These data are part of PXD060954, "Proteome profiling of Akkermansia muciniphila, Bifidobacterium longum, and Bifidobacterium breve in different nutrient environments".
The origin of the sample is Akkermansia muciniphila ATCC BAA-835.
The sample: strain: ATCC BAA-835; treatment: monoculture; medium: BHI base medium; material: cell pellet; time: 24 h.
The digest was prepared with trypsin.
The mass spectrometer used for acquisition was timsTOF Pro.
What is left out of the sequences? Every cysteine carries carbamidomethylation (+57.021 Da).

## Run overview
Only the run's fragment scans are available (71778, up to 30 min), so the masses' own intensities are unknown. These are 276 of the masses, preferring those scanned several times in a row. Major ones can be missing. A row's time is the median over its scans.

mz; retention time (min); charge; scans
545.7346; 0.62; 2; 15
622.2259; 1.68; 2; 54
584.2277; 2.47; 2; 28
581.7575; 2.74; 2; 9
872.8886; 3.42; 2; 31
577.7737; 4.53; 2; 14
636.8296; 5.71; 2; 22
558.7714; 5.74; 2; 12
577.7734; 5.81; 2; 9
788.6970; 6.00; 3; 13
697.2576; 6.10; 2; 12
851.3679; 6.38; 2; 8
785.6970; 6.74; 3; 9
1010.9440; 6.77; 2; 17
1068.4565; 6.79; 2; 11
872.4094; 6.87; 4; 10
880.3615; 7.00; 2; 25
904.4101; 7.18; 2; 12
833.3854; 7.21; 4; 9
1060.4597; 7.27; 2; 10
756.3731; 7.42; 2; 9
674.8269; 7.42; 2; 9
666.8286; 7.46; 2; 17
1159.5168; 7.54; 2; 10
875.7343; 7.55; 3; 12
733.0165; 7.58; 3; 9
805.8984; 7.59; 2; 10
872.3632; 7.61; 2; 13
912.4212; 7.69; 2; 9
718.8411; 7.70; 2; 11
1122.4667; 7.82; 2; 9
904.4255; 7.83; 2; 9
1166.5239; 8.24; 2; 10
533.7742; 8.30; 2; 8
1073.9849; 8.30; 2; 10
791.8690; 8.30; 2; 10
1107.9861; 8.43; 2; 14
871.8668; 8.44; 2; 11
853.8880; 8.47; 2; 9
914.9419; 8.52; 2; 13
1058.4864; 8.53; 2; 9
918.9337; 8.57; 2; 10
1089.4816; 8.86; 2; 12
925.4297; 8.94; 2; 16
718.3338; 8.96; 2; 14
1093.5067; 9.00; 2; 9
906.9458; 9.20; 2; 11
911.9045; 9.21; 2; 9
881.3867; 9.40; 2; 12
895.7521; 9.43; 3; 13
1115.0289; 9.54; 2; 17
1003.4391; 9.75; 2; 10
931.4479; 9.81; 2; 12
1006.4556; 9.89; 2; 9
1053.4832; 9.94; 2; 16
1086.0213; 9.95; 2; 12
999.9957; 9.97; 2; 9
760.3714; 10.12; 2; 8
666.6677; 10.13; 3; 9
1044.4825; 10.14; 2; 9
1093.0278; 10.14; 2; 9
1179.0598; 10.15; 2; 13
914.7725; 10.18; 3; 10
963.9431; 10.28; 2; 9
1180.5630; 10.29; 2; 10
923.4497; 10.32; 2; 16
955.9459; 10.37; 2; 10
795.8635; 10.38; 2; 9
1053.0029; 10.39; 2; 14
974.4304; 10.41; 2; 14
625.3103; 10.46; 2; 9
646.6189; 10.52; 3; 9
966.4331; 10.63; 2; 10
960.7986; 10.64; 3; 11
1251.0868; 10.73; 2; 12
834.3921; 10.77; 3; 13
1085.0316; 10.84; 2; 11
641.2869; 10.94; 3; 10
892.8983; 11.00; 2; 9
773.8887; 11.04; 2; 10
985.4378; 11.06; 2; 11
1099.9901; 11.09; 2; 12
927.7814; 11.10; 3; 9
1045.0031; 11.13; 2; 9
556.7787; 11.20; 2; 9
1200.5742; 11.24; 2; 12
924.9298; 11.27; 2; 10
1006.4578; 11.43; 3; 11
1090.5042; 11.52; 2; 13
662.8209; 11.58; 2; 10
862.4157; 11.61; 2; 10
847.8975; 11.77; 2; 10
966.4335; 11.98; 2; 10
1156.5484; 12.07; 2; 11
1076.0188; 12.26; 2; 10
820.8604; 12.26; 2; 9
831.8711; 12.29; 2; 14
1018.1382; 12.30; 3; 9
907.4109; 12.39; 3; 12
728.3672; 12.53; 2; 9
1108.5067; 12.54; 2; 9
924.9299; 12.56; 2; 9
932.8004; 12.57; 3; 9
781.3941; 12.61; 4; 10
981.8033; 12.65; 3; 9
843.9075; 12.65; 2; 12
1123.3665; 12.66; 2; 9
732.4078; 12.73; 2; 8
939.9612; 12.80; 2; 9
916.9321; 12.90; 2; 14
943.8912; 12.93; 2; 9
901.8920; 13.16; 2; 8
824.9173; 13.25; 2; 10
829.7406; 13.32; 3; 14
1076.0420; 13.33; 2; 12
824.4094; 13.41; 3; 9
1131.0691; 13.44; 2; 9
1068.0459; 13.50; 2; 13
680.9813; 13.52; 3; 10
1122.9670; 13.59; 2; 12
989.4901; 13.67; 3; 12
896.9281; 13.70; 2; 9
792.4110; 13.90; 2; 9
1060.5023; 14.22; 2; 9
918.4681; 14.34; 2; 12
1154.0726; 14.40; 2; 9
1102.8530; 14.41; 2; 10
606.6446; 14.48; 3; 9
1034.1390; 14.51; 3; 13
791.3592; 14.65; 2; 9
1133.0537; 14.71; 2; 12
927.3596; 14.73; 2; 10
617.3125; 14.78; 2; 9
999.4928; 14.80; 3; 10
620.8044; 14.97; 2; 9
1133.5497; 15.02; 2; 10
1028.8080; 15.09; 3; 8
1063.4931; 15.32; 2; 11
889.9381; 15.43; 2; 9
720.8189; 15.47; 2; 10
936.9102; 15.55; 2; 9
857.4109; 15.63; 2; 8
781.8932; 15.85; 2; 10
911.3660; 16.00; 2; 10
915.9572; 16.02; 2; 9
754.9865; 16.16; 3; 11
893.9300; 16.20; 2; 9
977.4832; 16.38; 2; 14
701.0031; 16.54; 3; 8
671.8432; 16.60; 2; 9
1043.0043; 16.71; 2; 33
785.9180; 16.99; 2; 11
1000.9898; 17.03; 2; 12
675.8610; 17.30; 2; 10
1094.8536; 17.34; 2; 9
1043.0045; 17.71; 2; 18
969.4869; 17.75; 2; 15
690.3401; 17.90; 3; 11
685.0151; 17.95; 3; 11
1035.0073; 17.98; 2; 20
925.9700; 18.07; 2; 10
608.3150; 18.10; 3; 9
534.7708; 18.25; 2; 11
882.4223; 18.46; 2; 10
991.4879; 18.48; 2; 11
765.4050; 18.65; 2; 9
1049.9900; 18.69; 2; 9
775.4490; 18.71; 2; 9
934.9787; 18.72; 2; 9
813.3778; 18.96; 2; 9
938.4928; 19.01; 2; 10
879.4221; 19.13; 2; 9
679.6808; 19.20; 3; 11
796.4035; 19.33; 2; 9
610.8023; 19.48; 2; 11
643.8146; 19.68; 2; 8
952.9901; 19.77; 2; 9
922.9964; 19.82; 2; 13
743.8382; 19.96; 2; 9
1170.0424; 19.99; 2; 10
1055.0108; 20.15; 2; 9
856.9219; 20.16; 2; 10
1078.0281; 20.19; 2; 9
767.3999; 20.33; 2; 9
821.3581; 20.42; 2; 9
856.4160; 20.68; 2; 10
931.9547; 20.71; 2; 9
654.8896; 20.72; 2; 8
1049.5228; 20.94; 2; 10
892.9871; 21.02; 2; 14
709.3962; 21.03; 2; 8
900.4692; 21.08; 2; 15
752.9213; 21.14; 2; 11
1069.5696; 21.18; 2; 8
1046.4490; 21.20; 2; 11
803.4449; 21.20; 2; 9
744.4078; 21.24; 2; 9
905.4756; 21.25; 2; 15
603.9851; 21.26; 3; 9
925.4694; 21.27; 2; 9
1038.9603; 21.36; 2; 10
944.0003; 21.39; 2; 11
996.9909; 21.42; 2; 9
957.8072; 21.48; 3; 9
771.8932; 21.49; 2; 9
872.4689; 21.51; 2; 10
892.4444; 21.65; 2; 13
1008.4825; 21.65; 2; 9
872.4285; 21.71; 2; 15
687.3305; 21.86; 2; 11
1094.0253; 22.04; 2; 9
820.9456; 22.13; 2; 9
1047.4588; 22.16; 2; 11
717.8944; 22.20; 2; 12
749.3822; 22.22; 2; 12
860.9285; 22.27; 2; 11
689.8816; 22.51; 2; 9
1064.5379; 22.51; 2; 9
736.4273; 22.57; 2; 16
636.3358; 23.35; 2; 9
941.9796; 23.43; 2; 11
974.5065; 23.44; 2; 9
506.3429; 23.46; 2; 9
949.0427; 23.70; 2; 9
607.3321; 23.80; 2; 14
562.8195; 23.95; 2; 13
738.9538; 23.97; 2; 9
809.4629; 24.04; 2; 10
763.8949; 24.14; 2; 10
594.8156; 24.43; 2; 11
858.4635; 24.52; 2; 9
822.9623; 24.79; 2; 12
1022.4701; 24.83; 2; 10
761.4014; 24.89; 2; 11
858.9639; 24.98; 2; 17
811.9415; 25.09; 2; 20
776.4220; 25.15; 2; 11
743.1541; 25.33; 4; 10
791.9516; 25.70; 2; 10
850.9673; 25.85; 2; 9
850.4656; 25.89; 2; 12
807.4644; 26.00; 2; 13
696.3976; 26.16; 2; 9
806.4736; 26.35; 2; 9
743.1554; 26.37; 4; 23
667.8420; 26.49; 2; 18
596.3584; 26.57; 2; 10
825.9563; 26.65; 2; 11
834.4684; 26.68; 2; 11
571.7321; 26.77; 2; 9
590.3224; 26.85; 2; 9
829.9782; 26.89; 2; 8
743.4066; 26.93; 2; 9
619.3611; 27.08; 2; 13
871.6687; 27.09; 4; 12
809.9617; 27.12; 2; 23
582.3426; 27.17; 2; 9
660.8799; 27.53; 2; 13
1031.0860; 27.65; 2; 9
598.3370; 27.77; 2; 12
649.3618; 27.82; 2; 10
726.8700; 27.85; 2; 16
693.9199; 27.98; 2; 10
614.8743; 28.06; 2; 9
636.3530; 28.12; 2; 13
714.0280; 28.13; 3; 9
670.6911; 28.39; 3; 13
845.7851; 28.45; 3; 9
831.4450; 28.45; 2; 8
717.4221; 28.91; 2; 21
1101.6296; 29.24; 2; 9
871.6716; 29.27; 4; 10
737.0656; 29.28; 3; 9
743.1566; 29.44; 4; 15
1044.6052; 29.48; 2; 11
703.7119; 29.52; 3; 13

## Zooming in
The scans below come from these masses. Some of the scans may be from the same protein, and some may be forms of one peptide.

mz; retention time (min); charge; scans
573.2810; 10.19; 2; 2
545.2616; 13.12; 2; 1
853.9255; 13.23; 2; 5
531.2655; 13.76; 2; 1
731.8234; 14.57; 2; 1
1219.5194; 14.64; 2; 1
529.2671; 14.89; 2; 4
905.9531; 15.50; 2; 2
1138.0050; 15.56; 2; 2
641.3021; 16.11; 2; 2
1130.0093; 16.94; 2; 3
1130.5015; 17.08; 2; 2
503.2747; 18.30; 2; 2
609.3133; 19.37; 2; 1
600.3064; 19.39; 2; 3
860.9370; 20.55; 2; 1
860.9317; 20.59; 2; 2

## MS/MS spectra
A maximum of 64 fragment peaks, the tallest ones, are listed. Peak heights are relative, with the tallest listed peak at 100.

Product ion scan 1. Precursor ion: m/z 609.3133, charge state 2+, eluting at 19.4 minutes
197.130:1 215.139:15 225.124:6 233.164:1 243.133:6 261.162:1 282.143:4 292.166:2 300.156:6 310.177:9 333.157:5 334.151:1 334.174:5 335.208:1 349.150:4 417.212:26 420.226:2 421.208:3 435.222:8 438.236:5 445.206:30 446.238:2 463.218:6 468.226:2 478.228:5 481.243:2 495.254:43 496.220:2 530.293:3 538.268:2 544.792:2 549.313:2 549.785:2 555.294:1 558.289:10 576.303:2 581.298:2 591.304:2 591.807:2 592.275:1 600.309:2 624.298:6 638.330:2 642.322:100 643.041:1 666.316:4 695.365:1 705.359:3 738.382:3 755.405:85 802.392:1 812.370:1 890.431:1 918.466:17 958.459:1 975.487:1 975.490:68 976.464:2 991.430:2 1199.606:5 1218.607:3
Assignment: EIGYLFGQYK
Estimated confidence: almost certain
Identified fragments: 310.177 = y2+ | 438.236 = y3+ | 495.254 = y4+ | 642.322 = y5+ | 755.405 = y6+ | 918.466 = y7+ | 975.490 = y8+ | 544.792 = y9++ | 243.133 = b2+ | 300.156 = b3+ | 463.218 = b4+ | 576.303 = b5+ | 292.166 = y2-H2O+ | 420.226 = y3-H2O+ | 421.208 = y3-NH3+ | 478.228 = y4-NH3+ | 738.382 = y6-NH3+ | 958.459 = y8-NH3+ | 225.124 = b2-H2O+ | 282.143 = b3-H2O+ | 445.206 = b4-H2O+ | 558.289 = b5-H2O+ | 705.359 = b6-H2O+ | 890.431 = b8-H2O+ | 215.139 = a2+ | 435.222 = a4+ | 600.309 = prec-H2O++ | 333.157 = internal FGQ | 334.174 = internal IGY | 349.150 = internal GQY | 446.238 = internal LFGQ | 481.243 = internal GYLF | 496.220 = internal FGQY

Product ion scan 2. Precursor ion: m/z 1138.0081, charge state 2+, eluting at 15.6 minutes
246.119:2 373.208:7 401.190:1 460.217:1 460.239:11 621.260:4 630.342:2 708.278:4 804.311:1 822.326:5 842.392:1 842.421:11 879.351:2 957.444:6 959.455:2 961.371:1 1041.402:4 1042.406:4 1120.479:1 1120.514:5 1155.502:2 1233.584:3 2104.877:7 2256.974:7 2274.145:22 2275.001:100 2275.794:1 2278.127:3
Assignment: AVTM[Oxidation]SDSNGYIYDPDGISPEK
Estimated confidence: almost certain
Identified fragments: 373.208 = y3+ | 460.239 = y4+ | 630.342 = y6+ | 842.421 = y8+ | 957.444 = y9+ | 1120.514 = y10+ | 1233.584 = y11+ | 2104.877 = y19+ | 621.260 = b6+ | 708.278 = b7+ | 822.326 = b8+ | 879.351 = b9+ | 1042.406 = b10+ | 1155.502 = b11+ | 401.190 = b4-H2O+ | 804.311 = b8-H2O+ | 2275.001 = prec+

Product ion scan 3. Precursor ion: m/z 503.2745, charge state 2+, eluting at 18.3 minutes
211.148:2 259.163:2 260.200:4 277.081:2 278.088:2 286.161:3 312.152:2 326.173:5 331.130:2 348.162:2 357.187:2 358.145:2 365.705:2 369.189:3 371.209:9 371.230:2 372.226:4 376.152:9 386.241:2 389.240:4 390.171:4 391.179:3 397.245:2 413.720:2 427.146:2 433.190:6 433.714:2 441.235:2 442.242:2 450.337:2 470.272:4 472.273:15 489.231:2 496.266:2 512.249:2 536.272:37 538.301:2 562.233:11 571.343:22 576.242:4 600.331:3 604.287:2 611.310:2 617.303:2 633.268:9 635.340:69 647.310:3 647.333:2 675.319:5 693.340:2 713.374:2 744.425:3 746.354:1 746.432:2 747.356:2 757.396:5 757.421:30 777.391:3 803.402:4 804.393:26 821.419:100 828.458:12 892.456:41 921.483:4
Assignment: LAWVM[Oxidation]ELK
Estimated confidence: almost certain
Identified fragments: 260.200 = y2+ | 389.240 = y3+ | 536.272 = y4+ | 635.340 = y5+ | 821.419 = y6+ | 892.456 = y7+ | 371.209 = b3+ | 470.272 = b4+ | 617.303 = b5+ | 746.354 = b6+ | 371.230 = y3-H2O+ | 472.273 = y4-CH4SO+ | 571.343 = y5-CH4SO+ | 757.421 = y6-CH4SO+ | 803.402 = y6-H2O+ | 804.393 = y6-NH3+ | 828.458 = y7-CH4SO+ | 358.145 = internal VM[Oxidation]E-H2O | 376.152 = internal VM[Oxidation]E | 390.171 = internal M[Oxidation]EL | 433.190 = internal WVM[Oxidation] | 562.233 = internal WVM[Oxidation]E

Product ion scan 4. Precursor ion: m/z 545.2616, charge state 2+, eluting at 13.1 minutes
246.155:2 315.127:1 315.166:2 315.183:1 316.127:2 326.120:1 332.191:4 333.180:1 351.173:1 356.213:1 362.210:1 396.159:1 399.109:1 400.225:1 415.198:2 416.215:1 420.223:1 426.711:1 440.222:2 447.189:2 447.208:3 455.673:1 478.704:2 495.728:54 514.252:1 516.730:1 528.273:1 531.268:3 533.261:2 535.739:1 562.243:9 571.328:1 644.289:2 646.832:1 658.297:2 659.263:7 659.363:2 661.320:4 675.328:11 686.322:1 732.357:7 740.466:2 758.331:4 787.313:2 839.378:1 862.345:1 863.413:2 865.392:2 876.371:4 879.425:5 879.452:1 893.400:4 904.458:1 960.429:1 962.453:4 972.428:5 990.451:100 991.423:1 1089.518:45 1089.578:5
Assignment: VPW[Dioxidation]IDDQGK
Estimated confidence: highly likely
Identified fragments: 332.191 = y3+ | 562.243 = y5+ | 675.328 = y6+ | 893.400 = y7+ | 447.208 = y7++ | 990.451 = y8+ | 495.728 = y8++ | 415.198 = b3+ | 528.273 = b4+ | 758.331 = b6+ | 315.166 = y3-NH3+ | 658.297 = y6-NH3+ | 876.371 = y7-NH3+ | 972.428 = y8-H2O+ | 1089.518 = prec+ | 316.127 = internal PW[Dioxidation] | 447.189 = internal W[Dioxidation]ID | 659.263 = internal PW[Dioxidation]IDD

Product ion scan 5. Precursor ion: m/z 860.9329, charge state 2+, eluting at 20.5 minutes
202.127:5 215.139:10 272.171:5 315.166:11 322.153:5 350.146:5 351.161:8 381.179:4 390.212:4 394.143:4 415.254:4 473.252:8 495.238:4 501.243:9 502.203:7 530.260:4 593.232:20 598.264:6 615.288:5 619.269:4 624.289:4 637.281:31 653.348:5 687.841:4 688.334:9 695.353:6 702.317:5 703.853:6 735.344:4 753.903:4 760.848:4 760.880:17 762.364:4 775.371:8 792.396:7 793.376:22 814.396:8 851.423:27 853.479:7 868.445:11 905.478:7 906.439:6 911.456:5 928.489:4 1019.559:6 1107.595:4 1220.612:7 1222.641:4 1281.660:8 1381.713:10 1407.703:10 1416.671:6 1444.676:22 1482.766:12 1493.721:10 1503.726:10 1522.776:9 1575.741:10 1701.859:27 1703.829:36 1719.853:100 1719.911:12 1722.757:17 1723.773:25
Assignment: SLNWGGSLIRPEATGY
Estimated confidence: almost certain
Identified fragments: 637.281 = y6+ | 793.376 = y7+ | 1019.559 = y9+ | 1220.612 = y12+ | 703.853 = y13++ | 760.880 = y14++ | 315.166 = b3+ | 501.243 = b4+ | 615.288 = b6+ | 702.317 = b7+ | 928.489 = b9+ | 1381.713 = b13+ | 1482.766 = b14+ | 619.269 = y6-H2O+ | 775.371 = y7-H2O+ | 695.353 = y13-NH3++ | 1503.726 = y14-NH3+ | 598.264 = b6-NH3+ | 911.456 = b9-NH3+ | 1522.776 = b15-NH3+ | 473.252 = a4+

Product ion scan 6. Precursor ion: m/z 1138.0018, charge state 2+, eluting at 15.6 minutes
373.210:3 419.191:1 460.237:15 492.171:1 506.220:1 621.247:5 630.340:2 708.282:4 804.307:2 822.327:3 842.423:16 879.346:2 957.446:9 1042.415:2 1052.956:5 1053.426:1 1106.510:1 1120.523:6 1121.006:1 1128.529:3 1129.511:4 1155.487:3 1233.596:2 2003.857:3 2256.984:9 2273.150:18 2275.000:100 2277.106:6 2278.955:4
The same precursor as scan 2 and at about the same time. Recurring here: that scan's b11+, y3+, y4+, y6+, y8+, y9+, y10+ and y11+.
Assignment: AVTM[Oxidation]SDSNGYIYDPDGISPEK
Estimated confidence: almost certain
Identified fragments: 373.210 = y3+ | 460.237 = y4+ | 630.340 = y6+ | 842.423 = y8+ | 957.446 = y9+ | 1120.523 = y10+ | 1233.596 = y11+ | 2003.857 = y18+ | 1052.956 = y19++ | 419.191 = b4+ | 506.220 = b5+ | 621.247 = b6+ | 708.282 = b7+ | 822.327 = b8+ | 879.346 = b9+ | 1042.415 = b10+ | 1155.487 = b11+ | 804.307 = b8-H2O+ | 1129.511 = prec-NH3++ | 2275.000 = prec+

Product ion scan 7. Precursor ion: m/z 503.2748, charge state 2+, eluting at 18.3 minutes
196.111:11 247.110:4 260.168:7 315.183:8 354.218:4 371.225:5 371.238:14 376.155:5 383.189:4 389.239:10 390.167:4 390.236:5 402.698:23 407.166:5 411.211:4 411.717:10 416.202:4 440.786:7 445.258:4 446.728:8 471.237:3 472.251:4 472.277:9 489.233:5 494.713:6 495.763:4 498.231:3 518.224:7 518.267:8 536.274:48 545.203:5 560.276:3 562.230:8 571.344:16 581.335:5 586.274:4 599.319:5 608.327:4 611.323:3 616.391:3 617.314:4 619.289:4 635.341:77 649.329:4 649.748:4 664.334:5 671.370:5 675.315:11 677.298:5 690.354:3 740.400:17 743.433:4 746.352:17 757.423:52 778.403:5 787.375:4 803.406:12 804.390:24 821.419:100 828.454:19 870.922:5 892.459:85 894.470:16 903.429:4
The same precursor as scan 3 and at about the same time. Shared peaks include that scan's b5+, b6+, y3+, y4+, y5+, y6+ and y7+.
Assignment: LAWVM[Oxidation]ELK
Estimated confidence: almost certain
Identified fragments: 389.239 = y3+ | 536.274 = y4+ | 635.341 = y5+ | 821.419 = y6+ | 411.211 = y6++ | 892.459 = y7+ | 446.728 = y7++ | 617.314 = b5+ | 746.352 = b6+ | 371.225 = y3-H2O+ | 472.277 = y4-CH4SO+ | 518.267 = y4-H2O+ | 571.344 = y5-CH4SO+ | 757.423 = y6-CH4SO+ | 803.406 = y6-H2O+ | 804.390 = y6-NH3+ | 402.698 = y6-NH3++ | 828.454 = y7-CH4SO+ | 247.110 = internal VM[Oxidation] | 376.155 = internal VM[Oxidation]E | 390.167 = internal M[Oxidation]EL | 489.233 = internal VM[Oxidation]EL | 562.230 = internal WVM[Oxidation]E

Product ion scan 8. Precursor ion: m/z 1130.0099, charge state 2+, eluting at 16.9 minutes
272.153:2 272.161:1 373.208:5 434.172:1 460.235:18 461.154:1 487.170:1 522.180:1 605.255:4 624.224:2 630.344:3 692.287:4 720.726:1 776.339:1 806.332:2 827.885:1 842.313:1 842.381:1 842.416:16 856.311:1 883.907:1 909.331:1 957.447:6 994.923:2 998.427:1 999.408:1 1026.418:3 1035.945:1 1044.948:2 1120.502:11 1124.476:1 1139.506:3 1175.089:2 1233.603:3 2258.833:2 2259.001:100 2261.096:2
Relative to scan 6, this peptide measures about 15.98 Da lighter. Recurring here: scan 6's y3+, y4+, y6+, y8+, y9+, y10+ and y11+. Shifted by that mass: scan 6's b6+ to 605.255, b7+ to 692.287, b8+ to 806.332, b10+ to 1026.418, b11+ to 1139.506.
Assignment: AVTMSDSNGYIYDPDGISPEK
Estimated confidence: almost certain
Identified fragments: 373.208 = y3+ | 460.235 = y4+ | 630.344 = y6+ | 842.416 = y8+ | 957.447 = y9+ | 1120.502 = y10+ | 1233.603 = y11+ | 827.885 = y15++ | 1044.948 = y19++ | 272.161 = b3+ | 605.255 = b6+ | 692.287 = b7+ | 806.332 = b8+ | 1026.418 = b10+ | 1139.506 = b11+ | 1035.945 = y19-H2O++ | 998.427 = a10+ | 2259.001 = prec+

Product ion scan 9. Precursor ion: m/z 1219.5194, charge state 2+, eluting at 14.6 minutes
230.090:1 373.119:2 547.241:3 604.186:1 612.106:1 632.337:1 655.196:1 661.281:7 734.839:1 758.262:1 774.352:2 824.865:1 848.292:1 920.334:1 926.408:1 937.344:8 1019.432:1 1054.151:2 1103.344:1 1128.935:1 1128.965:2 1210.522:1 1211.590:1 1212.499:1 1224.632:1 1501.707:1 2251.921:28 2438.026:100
Assignment: SVPCDCAFPSATQNEINGEDAR
Estimated confidence: about even
Identified fragments: 547.241 = y5+ | 661.281 = y6+ | 774.352 = y7+ | 1501.707 = y14+ | 824.865 = y15++ | 2251.921 = y20+ | 937.344 = b8+ | 1210.522 = prec-H2O++

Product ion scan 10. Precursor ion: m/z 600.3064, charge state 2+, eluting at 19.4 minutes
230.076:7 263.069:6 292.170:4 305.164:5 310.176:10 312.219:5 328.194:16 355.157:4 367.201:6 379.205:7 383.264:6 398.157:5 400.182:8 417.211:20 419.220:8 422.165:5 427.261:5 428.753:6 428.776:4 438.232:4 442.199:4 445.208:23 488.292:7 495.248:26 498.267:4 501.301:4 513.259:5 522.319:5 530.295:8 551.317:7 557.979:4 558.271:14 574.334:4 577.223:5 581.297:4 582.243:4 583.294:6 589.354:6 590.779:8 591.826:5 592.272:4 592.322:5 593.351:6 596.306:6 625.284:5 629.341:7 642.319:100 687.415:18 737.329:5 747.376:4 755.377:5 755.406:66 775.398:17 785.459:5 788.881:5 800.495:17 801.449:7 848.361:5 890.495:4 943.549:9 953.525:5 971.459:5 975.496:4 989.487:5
Relative to scan 1, this peptide measures about 18.01 Da lighter. Shared peaks include scan 1's y2+, y3+, y4+, y5+, y6+ and y8+. Moved by the same mass: scan 1's b4+ to 445.208.
Assignment: [Glu->pyro-Glu]-EIGYLFGQYK
Estimated confidence: more likely than not
Identified fragments: 310.176 = y2+ | 438.232 = y3+ | 495.248 = y4+ | 642.319 = y5+ | 755.406 = y6+ | 975.496 = y8+ | 445.208 = b4+ | 417.211 = a4+

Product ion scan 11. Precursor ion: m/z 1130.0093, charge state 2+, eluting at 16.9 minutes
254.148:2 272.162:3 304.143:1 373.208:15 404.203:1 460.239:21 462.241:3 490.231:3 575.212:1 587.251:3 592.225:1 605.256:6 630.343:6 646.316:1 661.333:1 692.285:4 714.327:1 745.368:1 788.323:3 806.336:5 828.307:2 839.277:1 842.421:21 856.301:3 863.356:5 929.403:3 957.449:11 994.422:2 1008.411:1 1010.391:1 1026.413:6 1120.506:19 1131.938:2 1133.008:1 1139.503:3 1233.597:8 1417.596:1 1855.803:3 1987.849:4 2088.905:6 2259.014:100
The same precursor as scan 8 and at about the same time. Shared peaks include scan 8's b11+, y3+, y4+, y6+, y8+, y9+, y10+ and y11+.
Assignment: AVTMSDSNGYIYDPDGISPEK
Estimated confidence: almost certain
Identified fragments: 373.208 = y3+ | 460.239 = y4+ | 630.343 = y6+ | 745.368 = y7+ | 842.421 = y8+ | 957.449 = y9+ | 1120.506 = y10+ | 1233.597 = y11+ | 1987.849 = y18+ | 994.422 = y18++ | 2088.905 = y19+ | 272.162 = b3+ | 490.231 = b5+ | 605.256 = b6+ | 692.285 = b7+ | 806.336 = b8+ | 863.356 = b9+ | 1026.413 = b10+ | 1139.503 = b11+ | 1417.596 = b13+ | 254.148 = b3-H2O+ | 587.251 = b6-H2O+ | 788.323 = b8-H2O+ | 1008.411 = b10-H2O+ | 2259.014 = prec+

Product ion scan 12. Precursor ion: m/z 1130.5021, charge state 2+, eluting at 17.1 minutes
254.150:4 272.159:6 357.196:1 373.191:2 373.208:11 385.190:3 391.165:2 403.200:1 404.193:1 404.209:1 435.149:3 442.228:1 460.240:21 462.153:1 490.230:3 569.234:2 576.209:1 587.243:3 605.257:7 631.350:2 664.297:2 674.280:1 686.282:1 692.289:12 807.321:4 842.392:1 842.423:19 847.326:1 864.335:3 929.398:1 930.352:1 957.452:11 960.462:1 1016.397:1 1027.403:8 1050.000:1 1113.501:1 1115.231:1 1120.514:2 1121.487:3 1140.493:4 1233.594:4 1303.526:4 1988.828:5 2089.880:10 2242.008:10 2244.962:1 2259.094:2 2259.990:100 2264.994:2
Relative to scan 8, this peptide measures about 0.98 Da heavier. Shared peaks include that scan's b6+, b7+, y3+, y4+, y8+, y9+, y10+ and y11+. Moved by the same mass: that scan's b8+ to 807.321, b10+ to 1027.403, b11+ to 1140.493.
Assignment: AVTMSDSN[Deamidated]GYIYDPDGISPEK
Estimated confidence: almost certain
Identified fragments: 373.208 = y3+ | 460.240 = y4+ | 842.423 = y8+ | 957.452 = y9+ | 1120.514 = y10+ | 1233.594 = y11+ | 929.398 = y17++ | 1988.828 = y18+ | 2089.880 = y19+ | 272.159 = b3+ | 403.200 = b4+ | 490.230 = b5+ | 605.257 = b6+ | 692.289 = b7+ | 807.321 = b8+ | 864.335 = b9+ | 1027.403 = b10+ | 1140.493 = b11+ | 1303.526 = b12+ | 442.228 = y4-H2O+ | 254.150 = b3-H2O+ | 385.190 = b4-H2O+ | 587.243 = b6-H2O+ | 674.280 = b7-H2O+ | 664.297 = a7+ | 1121.487 = prec-H2O++ | 2259.990 = prec+

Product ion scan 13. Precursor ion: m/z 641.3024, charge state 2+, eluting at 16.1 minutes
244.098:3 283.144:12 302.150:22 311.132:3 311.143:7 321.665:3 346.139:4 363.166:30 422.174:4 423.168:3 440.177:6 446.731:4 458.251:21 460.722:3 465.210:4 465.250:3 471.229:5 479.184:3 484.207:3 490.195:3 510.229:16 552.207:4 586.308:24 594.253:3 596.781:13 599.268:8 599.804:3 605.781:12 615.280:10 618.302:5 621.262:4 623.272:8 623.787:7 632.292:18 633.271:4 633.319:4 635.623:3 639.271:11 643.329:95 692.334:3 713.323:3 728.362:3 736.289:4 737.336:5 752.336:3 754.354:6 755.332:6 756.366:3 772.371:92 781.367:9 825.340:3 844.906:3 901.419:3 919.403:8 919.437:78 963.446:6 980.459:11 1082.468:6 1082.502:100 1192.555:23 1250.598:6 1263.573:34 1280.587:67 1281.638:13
Assignment: AQYFEGQRPW
Estimated confidence: almost certain
Identified fragments: 302.150 = y2+ | 458.251 = y3+ | 586.308 = y4+ | 643.329 = y5+ | 772.371 = y6+ | 919.437 = y7+ | 1082.502 = y8+ | 605.781 = y9++ | 363.166 = b3+ | 510.229 = b4+ | 639.271 = b5+ | 980.459 = b8+ | 754.354 = y6-H2O+ | 901.419 = y7-H2O+ | 1192.555 = y9-H2O+ | 596.781 = y9-H2O++ | 346.139 = b3-NH3+ | 621.262 = b5-H2O+ | 963.446 = b8-NH3+ | 632.292 = prec-H2O++ | 471.229 = internal EGQR

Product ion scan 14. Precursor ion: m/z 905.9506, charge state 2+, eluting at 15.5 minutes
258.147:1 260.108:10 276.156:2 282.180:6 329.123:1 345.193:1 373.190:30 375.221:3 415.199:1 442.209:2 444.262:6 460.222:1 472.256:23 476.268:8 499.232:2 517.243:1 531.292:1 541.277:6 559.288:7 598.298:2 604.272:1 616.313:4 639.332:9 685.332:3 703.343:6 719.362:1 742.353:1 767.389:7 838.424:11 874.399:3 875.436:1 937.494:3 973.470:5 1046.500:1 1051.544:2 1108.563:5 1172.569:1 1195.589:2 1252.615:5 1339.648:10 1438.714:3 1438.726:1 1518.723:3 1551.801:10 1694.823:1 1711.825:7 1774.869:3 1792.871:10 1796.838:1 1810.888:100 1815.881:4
Assignment: VCLVSGSGNVAQYTVEK
Estimated confidence: almost certain
Identified fragments: 276.156 = y2+ | 375.221 = y3+ | 476.268 = y4+ | 639.332 = y5+ | 767.389 = y6+ | 838.424 = y7+ | 937.494 = y8+ | 1051.544 = y9+ | 1108.563 = y10+ | 1195.589 = y11+ | 598.298 = y11++ | 1252.615 = y12+ | 1339.648 = y13+ | 1438.714 = y14+ | 1551.801 = y15+ | 1711.825 = y16+ | 260.108 = b2+ | 373.190 = b3+ | 472.256 = b4+ | 559.288 = b5+ | 616.313 = b6+ | 703.343 = b7+ | 874.399 = b9+ | 973.470 = b10+ | 1172.569 = b12+ | 258.147 = y2-H2O+ | 1694.823 = y16-NH3+ | 541.277 = b5-H2O+ | 685.332 = b7-H2O+ | 742.353 = b8-H2O+ | 1518.723 = b15-NH3+ | 345.193 = a3+ | 444.262 = a4+ | 531.292 = a5+ | 1810.888 = prec+ | 460.222 = internal CLVS

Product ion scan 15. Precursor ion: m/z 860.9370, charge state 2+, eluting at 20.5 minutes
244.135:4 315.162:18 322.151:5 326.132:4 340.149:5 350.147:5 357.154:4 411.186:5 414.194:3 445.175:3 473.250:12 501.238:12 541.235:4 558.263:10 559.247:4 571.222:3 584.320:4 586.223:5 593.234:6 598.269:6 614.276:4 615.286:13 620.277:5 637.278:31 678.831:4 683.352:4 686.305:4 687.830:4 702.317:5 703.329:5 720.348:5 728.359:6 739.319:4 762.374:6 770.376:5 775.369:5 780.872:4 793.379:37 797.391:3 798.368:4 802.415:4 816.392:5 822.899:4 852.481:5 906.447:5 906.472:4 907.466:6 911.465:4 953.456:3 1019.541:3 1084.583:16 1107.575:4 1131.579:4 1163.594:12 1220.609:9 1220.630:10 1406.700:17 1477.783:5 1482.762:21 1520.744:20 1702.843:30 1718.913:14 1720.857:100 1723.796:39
Same precursor as scan 5 and at about the same time. The peaks in common include scan 5's b4+, b6+, b7+, b14+, y6+, y7+, y9+ and y12+.
Assignment: SLNWGGSLIRPEATGY
Estimated confidence: almost certain
Identified fragments: 340.149 = y3+ | 411.186 = y4+ | 637.278 = y6+ | 793.379 = y7+ | 906.472 = y8+ | 1019.541 = y9+ | 1163.594 = y11+ | 1220.630 = y12+ | 1406.700 = y13+ | 1520.744 = y14+ | 315.162 = b3+ | 501.238 = b4+ | 558.263 = b5+ | 615.286 = b6+ | 702.317 = b7+ | 1084.583 = b10+ | 1482.762 = b14+ | 775.369 = y7-H2O+ | 541.235 = b5-NH3+ | 797.391 = b8-H2O+ | 798.368 = b8-NH3+ | 911.465 = b9-NH3+ | 473.250 = a4+ | 1720.857 = prec+

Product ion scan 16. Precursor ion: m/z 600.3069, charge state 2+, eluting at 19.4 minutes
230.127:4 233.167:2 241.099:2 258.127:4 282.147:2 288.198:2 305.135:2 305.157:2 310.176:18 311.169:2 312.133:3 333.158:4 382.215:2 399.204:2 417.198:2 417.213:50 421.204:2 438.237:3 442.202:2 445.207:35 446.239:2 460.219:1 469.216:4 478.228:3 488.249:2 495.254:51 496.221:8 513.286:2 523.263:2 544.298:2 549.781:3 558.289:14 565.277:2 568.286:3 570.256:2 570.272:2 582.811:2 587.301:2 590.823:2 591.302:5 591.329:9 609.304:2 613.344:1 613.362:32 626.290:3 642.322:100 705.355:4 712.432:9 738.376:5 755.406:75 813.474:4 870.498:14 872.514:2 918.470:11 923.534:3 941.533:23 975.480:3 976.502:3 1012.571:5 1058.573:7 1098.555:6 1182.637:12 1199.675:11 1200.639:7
Relative to scan 1, this peptide measures about 18.01 Da lighter. Shared peaks include that scan's y2+, y3+, y4+, y5+, y6+, y7+ and y8+. Shifted by that mass: scan 1's b3+ to 282.147, b4+ to 445.207, b5+ to 558.289.
Assignment: [Glu->pyro-Glu]-EIGYLFGQYK
Estimated confidence: more likely than not
Identified fragments: 310.176 = y2+ | 438.237 = y3+ | 495.254 = y4+ | 642.322 = y5+ | 755.406 = y6+ | 918.470 = y7+ | 975.480 = y8+ | 488.249 = y8++ | 282.147 = b3+ | 445.207 = b4+ | 558.289 = b5+ | 705.355 = b6+ | 421.204 = y3-NH3+ | 478.228 = y4-NH3+ | 738.376 = y6-NH3+ | 417.213 = a4+ | 591.302 = prec-H2O++ | 446.239 = internal LFGQ | 496.221 = internal FGQY

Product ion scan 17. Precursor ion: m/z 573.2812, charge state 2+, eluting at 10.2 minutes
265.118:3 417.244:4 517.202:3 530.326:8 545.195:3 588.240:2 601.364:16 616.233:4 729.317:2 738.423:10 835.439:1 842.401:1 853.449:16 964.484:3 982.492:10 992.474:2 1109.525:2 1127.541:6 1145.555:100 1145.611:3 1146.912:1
Assignment: YEDHAILER
Estimated confidence: almost certain
Identified fragments: 417.244 = y3+ | 530.326 = y4+ | 601.364 = y5+ | 738.423 = y6+ | 853.449 = y7+ | 982.492 = y8+ | 545.195 = b4+ | 616.233 = b5+ | 729.317 = b6+ | 842.401 = b7+ | 835.439 = y7-H2O+ | 964.484 = y8-H2O+ | 265.118 = a2+ | 517.202 = a4+ | 588.240 = a5+ | 1145.555 = prec+

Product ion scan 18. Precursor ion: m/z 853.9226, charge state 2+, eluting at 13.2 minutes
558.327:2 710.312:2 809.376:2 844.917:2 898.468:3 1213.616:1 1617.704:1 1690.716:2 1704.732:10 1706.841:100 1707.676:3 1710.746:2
Assignment: HIGADTDVPAGDIGVGGR
Estimated confidence: about even
Identified fragments: 558.327 = y6+ | 898.468 = y10+ | 1213.616 = y13+ | 710.312 = b7+ | 809.376 = b8+ | 844.917 = prec-H2O++ | 1706.841 = prec+

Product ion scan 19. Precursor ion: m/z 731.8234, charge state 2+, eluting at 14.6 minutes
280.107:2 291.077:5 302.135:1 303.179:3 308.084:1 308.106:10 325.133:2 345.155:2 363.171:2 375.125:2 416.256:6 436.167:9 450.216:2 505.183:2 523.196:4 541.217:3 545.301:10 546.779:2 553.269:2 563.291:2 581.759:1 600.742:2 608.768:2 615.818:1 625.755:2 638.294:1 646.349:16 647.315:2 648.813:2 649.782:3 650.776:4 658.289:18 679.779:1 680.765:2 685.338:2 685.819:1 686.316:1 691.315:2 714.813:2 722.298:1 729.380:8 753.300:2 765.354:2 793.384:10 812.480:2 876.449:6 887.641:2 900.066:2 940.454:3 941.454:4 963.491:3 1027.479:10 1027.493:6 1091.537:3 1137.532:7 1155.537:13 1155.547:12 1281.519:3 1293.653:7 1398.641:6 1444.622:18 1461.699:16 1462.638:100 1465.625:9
Assignment: FCQSFM[Oxidation]TELQR
Estimated confidence: almost certain
Identified fragments: 303.179 = y2+ | 416.256 = y3+ | 545.301 = y4+ | 646.349 = y5+ | 793.384 = y6+ | 940.454 = y7+ | 1027.493 = y8+ | 1155.547 = y9+ | 658.289 = y10++ | 308.106 = b2+ | 436.167 = b3+ | 523.196 = b4+ | 963.491 = y8-CH4SO+ | 1137.532 = y9-H2O+ | 649.782 = y10-NH3++ | 505.183 = b4-H2O+ | 753.300 = b6-CH4SO+ | 280.107 = a2+ | 1462.638 = prec+

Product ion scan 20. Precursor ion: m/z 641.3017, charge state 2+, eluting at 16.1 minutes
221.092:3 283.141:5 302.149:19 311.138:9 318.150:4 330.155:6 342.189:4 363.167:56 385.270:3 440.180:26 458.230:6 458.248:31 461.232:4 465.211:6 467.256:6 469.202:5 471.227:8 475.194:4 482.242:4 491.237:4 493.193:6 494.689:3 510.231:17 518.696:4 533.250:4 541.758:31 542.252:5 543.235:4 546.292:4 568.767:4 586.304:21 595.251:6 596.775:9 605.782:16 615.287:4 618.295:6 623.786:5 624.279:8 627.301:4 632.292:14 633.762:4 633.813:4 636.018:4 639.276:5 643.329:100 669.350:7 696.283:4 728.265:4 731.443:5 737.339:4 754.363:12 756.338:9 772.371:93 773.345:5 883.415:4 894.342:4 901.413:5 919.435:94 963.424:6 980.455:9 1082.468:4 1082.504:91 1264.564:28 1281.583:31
The same precursor as scan 13 and at about the same time. Recurring here: that scan's y2+, y3+, y4+, y5+, y6+, y7+, y8+ and y9++.
Assignment: AQYFEGQRPW
Estimated confidence: almost certain
Identified fragments: 302.149 = y2+ | 458.248 = y3+ | 586.304 = y4+ | 643.329 = y5+ | 772.371 = y6+ | 919.435 = y7+ | 1082.504 = y8+ | 541.758 = y8++ | 605.782 = y9++ | 363.167 = b3+ | 510.231 = b4+ | 639.276 = b5+ | 980.455 = b8+ | 754.363 = y6-H2O+ | 596.775 = y9-H2O++ | 963.424 = b8-NH3+ | 632.292 = prec-H2O++ | 283.141 = internal YF-CO | 311.138 = internal YF | 342.189 = internal GQR | 440.180 = internal YFE | 471.227 = internal EGQR

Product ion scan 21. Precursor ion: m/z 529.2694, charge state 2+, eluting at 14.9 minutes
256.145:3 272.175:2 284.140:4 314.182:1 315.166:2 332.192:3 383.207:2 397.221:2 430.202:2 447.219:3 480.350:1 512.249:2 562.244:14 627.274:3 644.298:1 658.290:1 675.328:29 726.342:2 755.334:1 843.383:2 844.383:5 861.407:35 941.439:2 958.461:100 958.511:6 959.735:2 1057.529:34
Relative to scan 4, the neutral mass is about 31.98 Da lighter. The peaks in common include that scan's y3+, y5+ and y6+. Shifted by that mass: that scan's b3+ to 383.207, b6+ to 726.342, y7+ to 861.407, y8+ to 958.461.
Assignment: VPWIDDQGK
Estimated confidence: almost certain
Identified fragments: 332.192 = y3+ | 447.219 = y4+ | 562.244 = y5+ | 675.328 = y6+ | 861.407 = y7+ | 958.461 = y8+ | 383.207 = b3+ | 726.342 = b6+ | 314.182 = y3-H2O+ | 315.166 = y3-NH3+ | 844.383 = y7-NH3+ | 941.439 = y8-NH3+ | 1057.529 = prec+ | 256.145 = internal PW-CO | 284.140 = internal PW | 397.221 = internal PWI | 512.249 = internal PWID | 627.274 = internal PWIDD | 755.334 = internal PWIDDQ

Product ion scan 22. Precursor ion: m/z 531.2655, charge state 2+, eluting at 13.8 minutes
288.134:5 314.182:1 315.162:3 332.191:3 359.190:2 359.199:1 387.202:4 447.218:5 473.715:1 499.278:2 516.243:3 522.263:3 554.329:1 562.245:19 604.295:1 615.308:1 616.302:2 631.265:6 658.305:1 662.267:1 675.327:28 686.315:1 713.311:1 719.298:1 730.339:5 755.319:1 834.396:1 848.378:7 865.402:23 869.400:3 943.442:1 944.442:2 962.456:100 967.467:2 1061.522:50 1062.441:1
Compared with scan 21, the neutral mass is about 3.99 Da heavier. Recurring here: scan 21's y3+, y4+, y5+ and y6+. Moved by the same mass: that scan's b3+ to 387.202, b6+ to 730.339, y7+ to 865.402, y8+ to 962.456.
Assignment: VPW[Trp->Kynurenin]IDDQGK
Estimated confidence: highly likely
Identified fragments: 332.191 = y3+ | 447.218 = y4+ | 562.245 = y5+ | 675.327 = y6+ | 865.402 = y7+ | 962.456 = y8+ | 387.202 = b3+ | 615.308 = b5+ | 730.339 = b6+ | 314.182 = y3-H2O+ | 315.162 = y3-NH3+ | 658.305 = y6-NH3+ | 848.378 = y7-NH3+ | 944.442 = y8-H2O+ | 522.263 = prec-H2O++ | 1061.522 = prec+ | 288.134 = internal PW[Trp->Kynurenin] | 516.243 = internal PW[Trp->Kynurenin]ID | 631.265 = internal PW[Trp->Kynurenin]IDD

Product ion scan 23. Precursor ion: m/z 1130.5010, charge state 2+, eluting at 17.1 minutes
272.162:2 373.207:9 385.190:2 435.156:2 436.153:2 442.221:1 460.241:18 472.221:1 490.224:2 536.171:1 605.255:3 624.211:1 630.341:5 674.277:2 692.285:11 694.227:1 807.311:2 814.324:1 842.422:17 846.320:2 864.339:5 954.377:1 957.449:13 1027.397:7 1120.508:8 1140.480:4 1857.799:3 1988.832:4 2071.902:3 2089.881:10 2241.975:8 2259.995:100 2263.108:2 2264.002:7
The same precursor as scan 12 and at about the same time. Recurring here: scan 12's b11+, y3+, y4+, y8+, y9+, y10+, y18+ and y19+.
Assignment: AVTMSDSN[Deamidated]GYIYDPDGISPEK
Estimated confidence: almost certain
Identified fragments: 373.207 = y3+ | 460.241 = y4+ | 630.341 = y6+ | 842.422 = y8+ | 957.449 = y9+ | 1120.508 = y10+ | 1857.799 = y17+ | 1988.832 = y18+ | 2089.881 = y19+ | 272.162 = b3+ | 490.224 = b5+ | 605.255 = b6+ | 692.285 = b7+ | 807.311 = b8+ | 864.339 = b9+ | 1027.397 = b10+ | 1140.480 = b11+ | 442.221 = y4-H2O+ | 2071.902 = y19-H2O+ | 385.190 = b4-H2O+ | 472.221 = b5-H2O+ | 674.277 = b7-H2O+ | 846.320 = b9-H2O+ | 2259.995 = prec+

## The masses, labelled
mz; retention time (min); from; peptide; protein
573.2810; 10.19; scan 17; YEDHAILER; Glutamate dehydrogenase (B2UP90)
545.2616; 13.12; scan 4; VPW[Dioxidation]IDDQGK; Glutamate dehydrogenase (B2UP90)
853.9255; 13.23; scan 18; HIGADTDVPAGDIGVGGR (uncertain); Glutamate dehydrogenase (B2UP90), if the peptide is right
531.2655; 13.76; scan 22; VPW[Trp->Kynurenin]IDDQGK; Glutamate dehydrogenase (B2UP90)
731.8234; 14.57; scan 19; FCQSFM[Oxidation]TELQR; Glutamate dehydrogenase (B2UP90)
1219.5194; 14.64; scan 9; SVPCDCAFPSATQNEINGEDAR (uncertain); Glutamate dehydrogenase (B2UP90), if the peptide is right
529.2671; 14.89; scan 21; VPWIDDQGK; Glutamate dehydrogenase (B2UP90)
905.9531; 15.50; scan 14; VCLVSGSGNVAQYTVEK; Glutamate dehydrogenase (B2UP90)
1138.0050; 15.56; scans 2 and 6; AVTM[Oxidation]SDSNGYIYDPDGISPEK; Glutamate dehydrogenase (B2UP90)
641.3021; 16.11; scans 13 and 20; AQYFEGQRPW; Glutamate dehydrogenase (B2UP90)
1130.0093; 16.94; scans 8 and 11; AVTMSDSNGYIYDPDGISPEK; Glutamate dehydrogenase (B2UP90)
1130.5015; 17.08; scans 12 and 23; AVTMSDSN[Deamidated]GYIYDPDGISPEK; Glutamate dehydrogenase (B2UP90)
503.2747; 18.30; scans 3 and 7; LAWVM[Oxidation]ELK; Glutamate dehydrogenase (B2UP90)
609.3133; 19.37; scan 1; EIGYLFGQYK; Glutamate dehydrogenase (B2UP90)
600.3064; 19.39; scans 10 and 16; [Glu->pyro-Glu]-EIGYLFGQYK (uncertain); Glutamate dehydrogenase (B2UP90), if the peptide is right
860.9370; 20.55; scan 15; SLNWGGSLIRPEATGY; Glutamate dehydrogenase (B2UP90)
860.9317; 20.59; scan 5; SLNWGGSLIRPEATGY; Glutamate dehydrogenase (B2UP90)

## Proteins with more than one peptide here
- Scans 1, 2, 3, 4, 5, 6, 7, 8, 11, 12, 13, 14, 15, 17, 19, 20, 21, 22 and 23: 9 peptides of Glutamate dehydrogenase (Amuc_2051, B2UP90). These scans cover residues 44-52, 64-72, 145-155, 174-183, 197-212, 233-249, 257-285 and 302-311 of its 451 residues. Scans 9, 10, 16 and 18 may belong here too.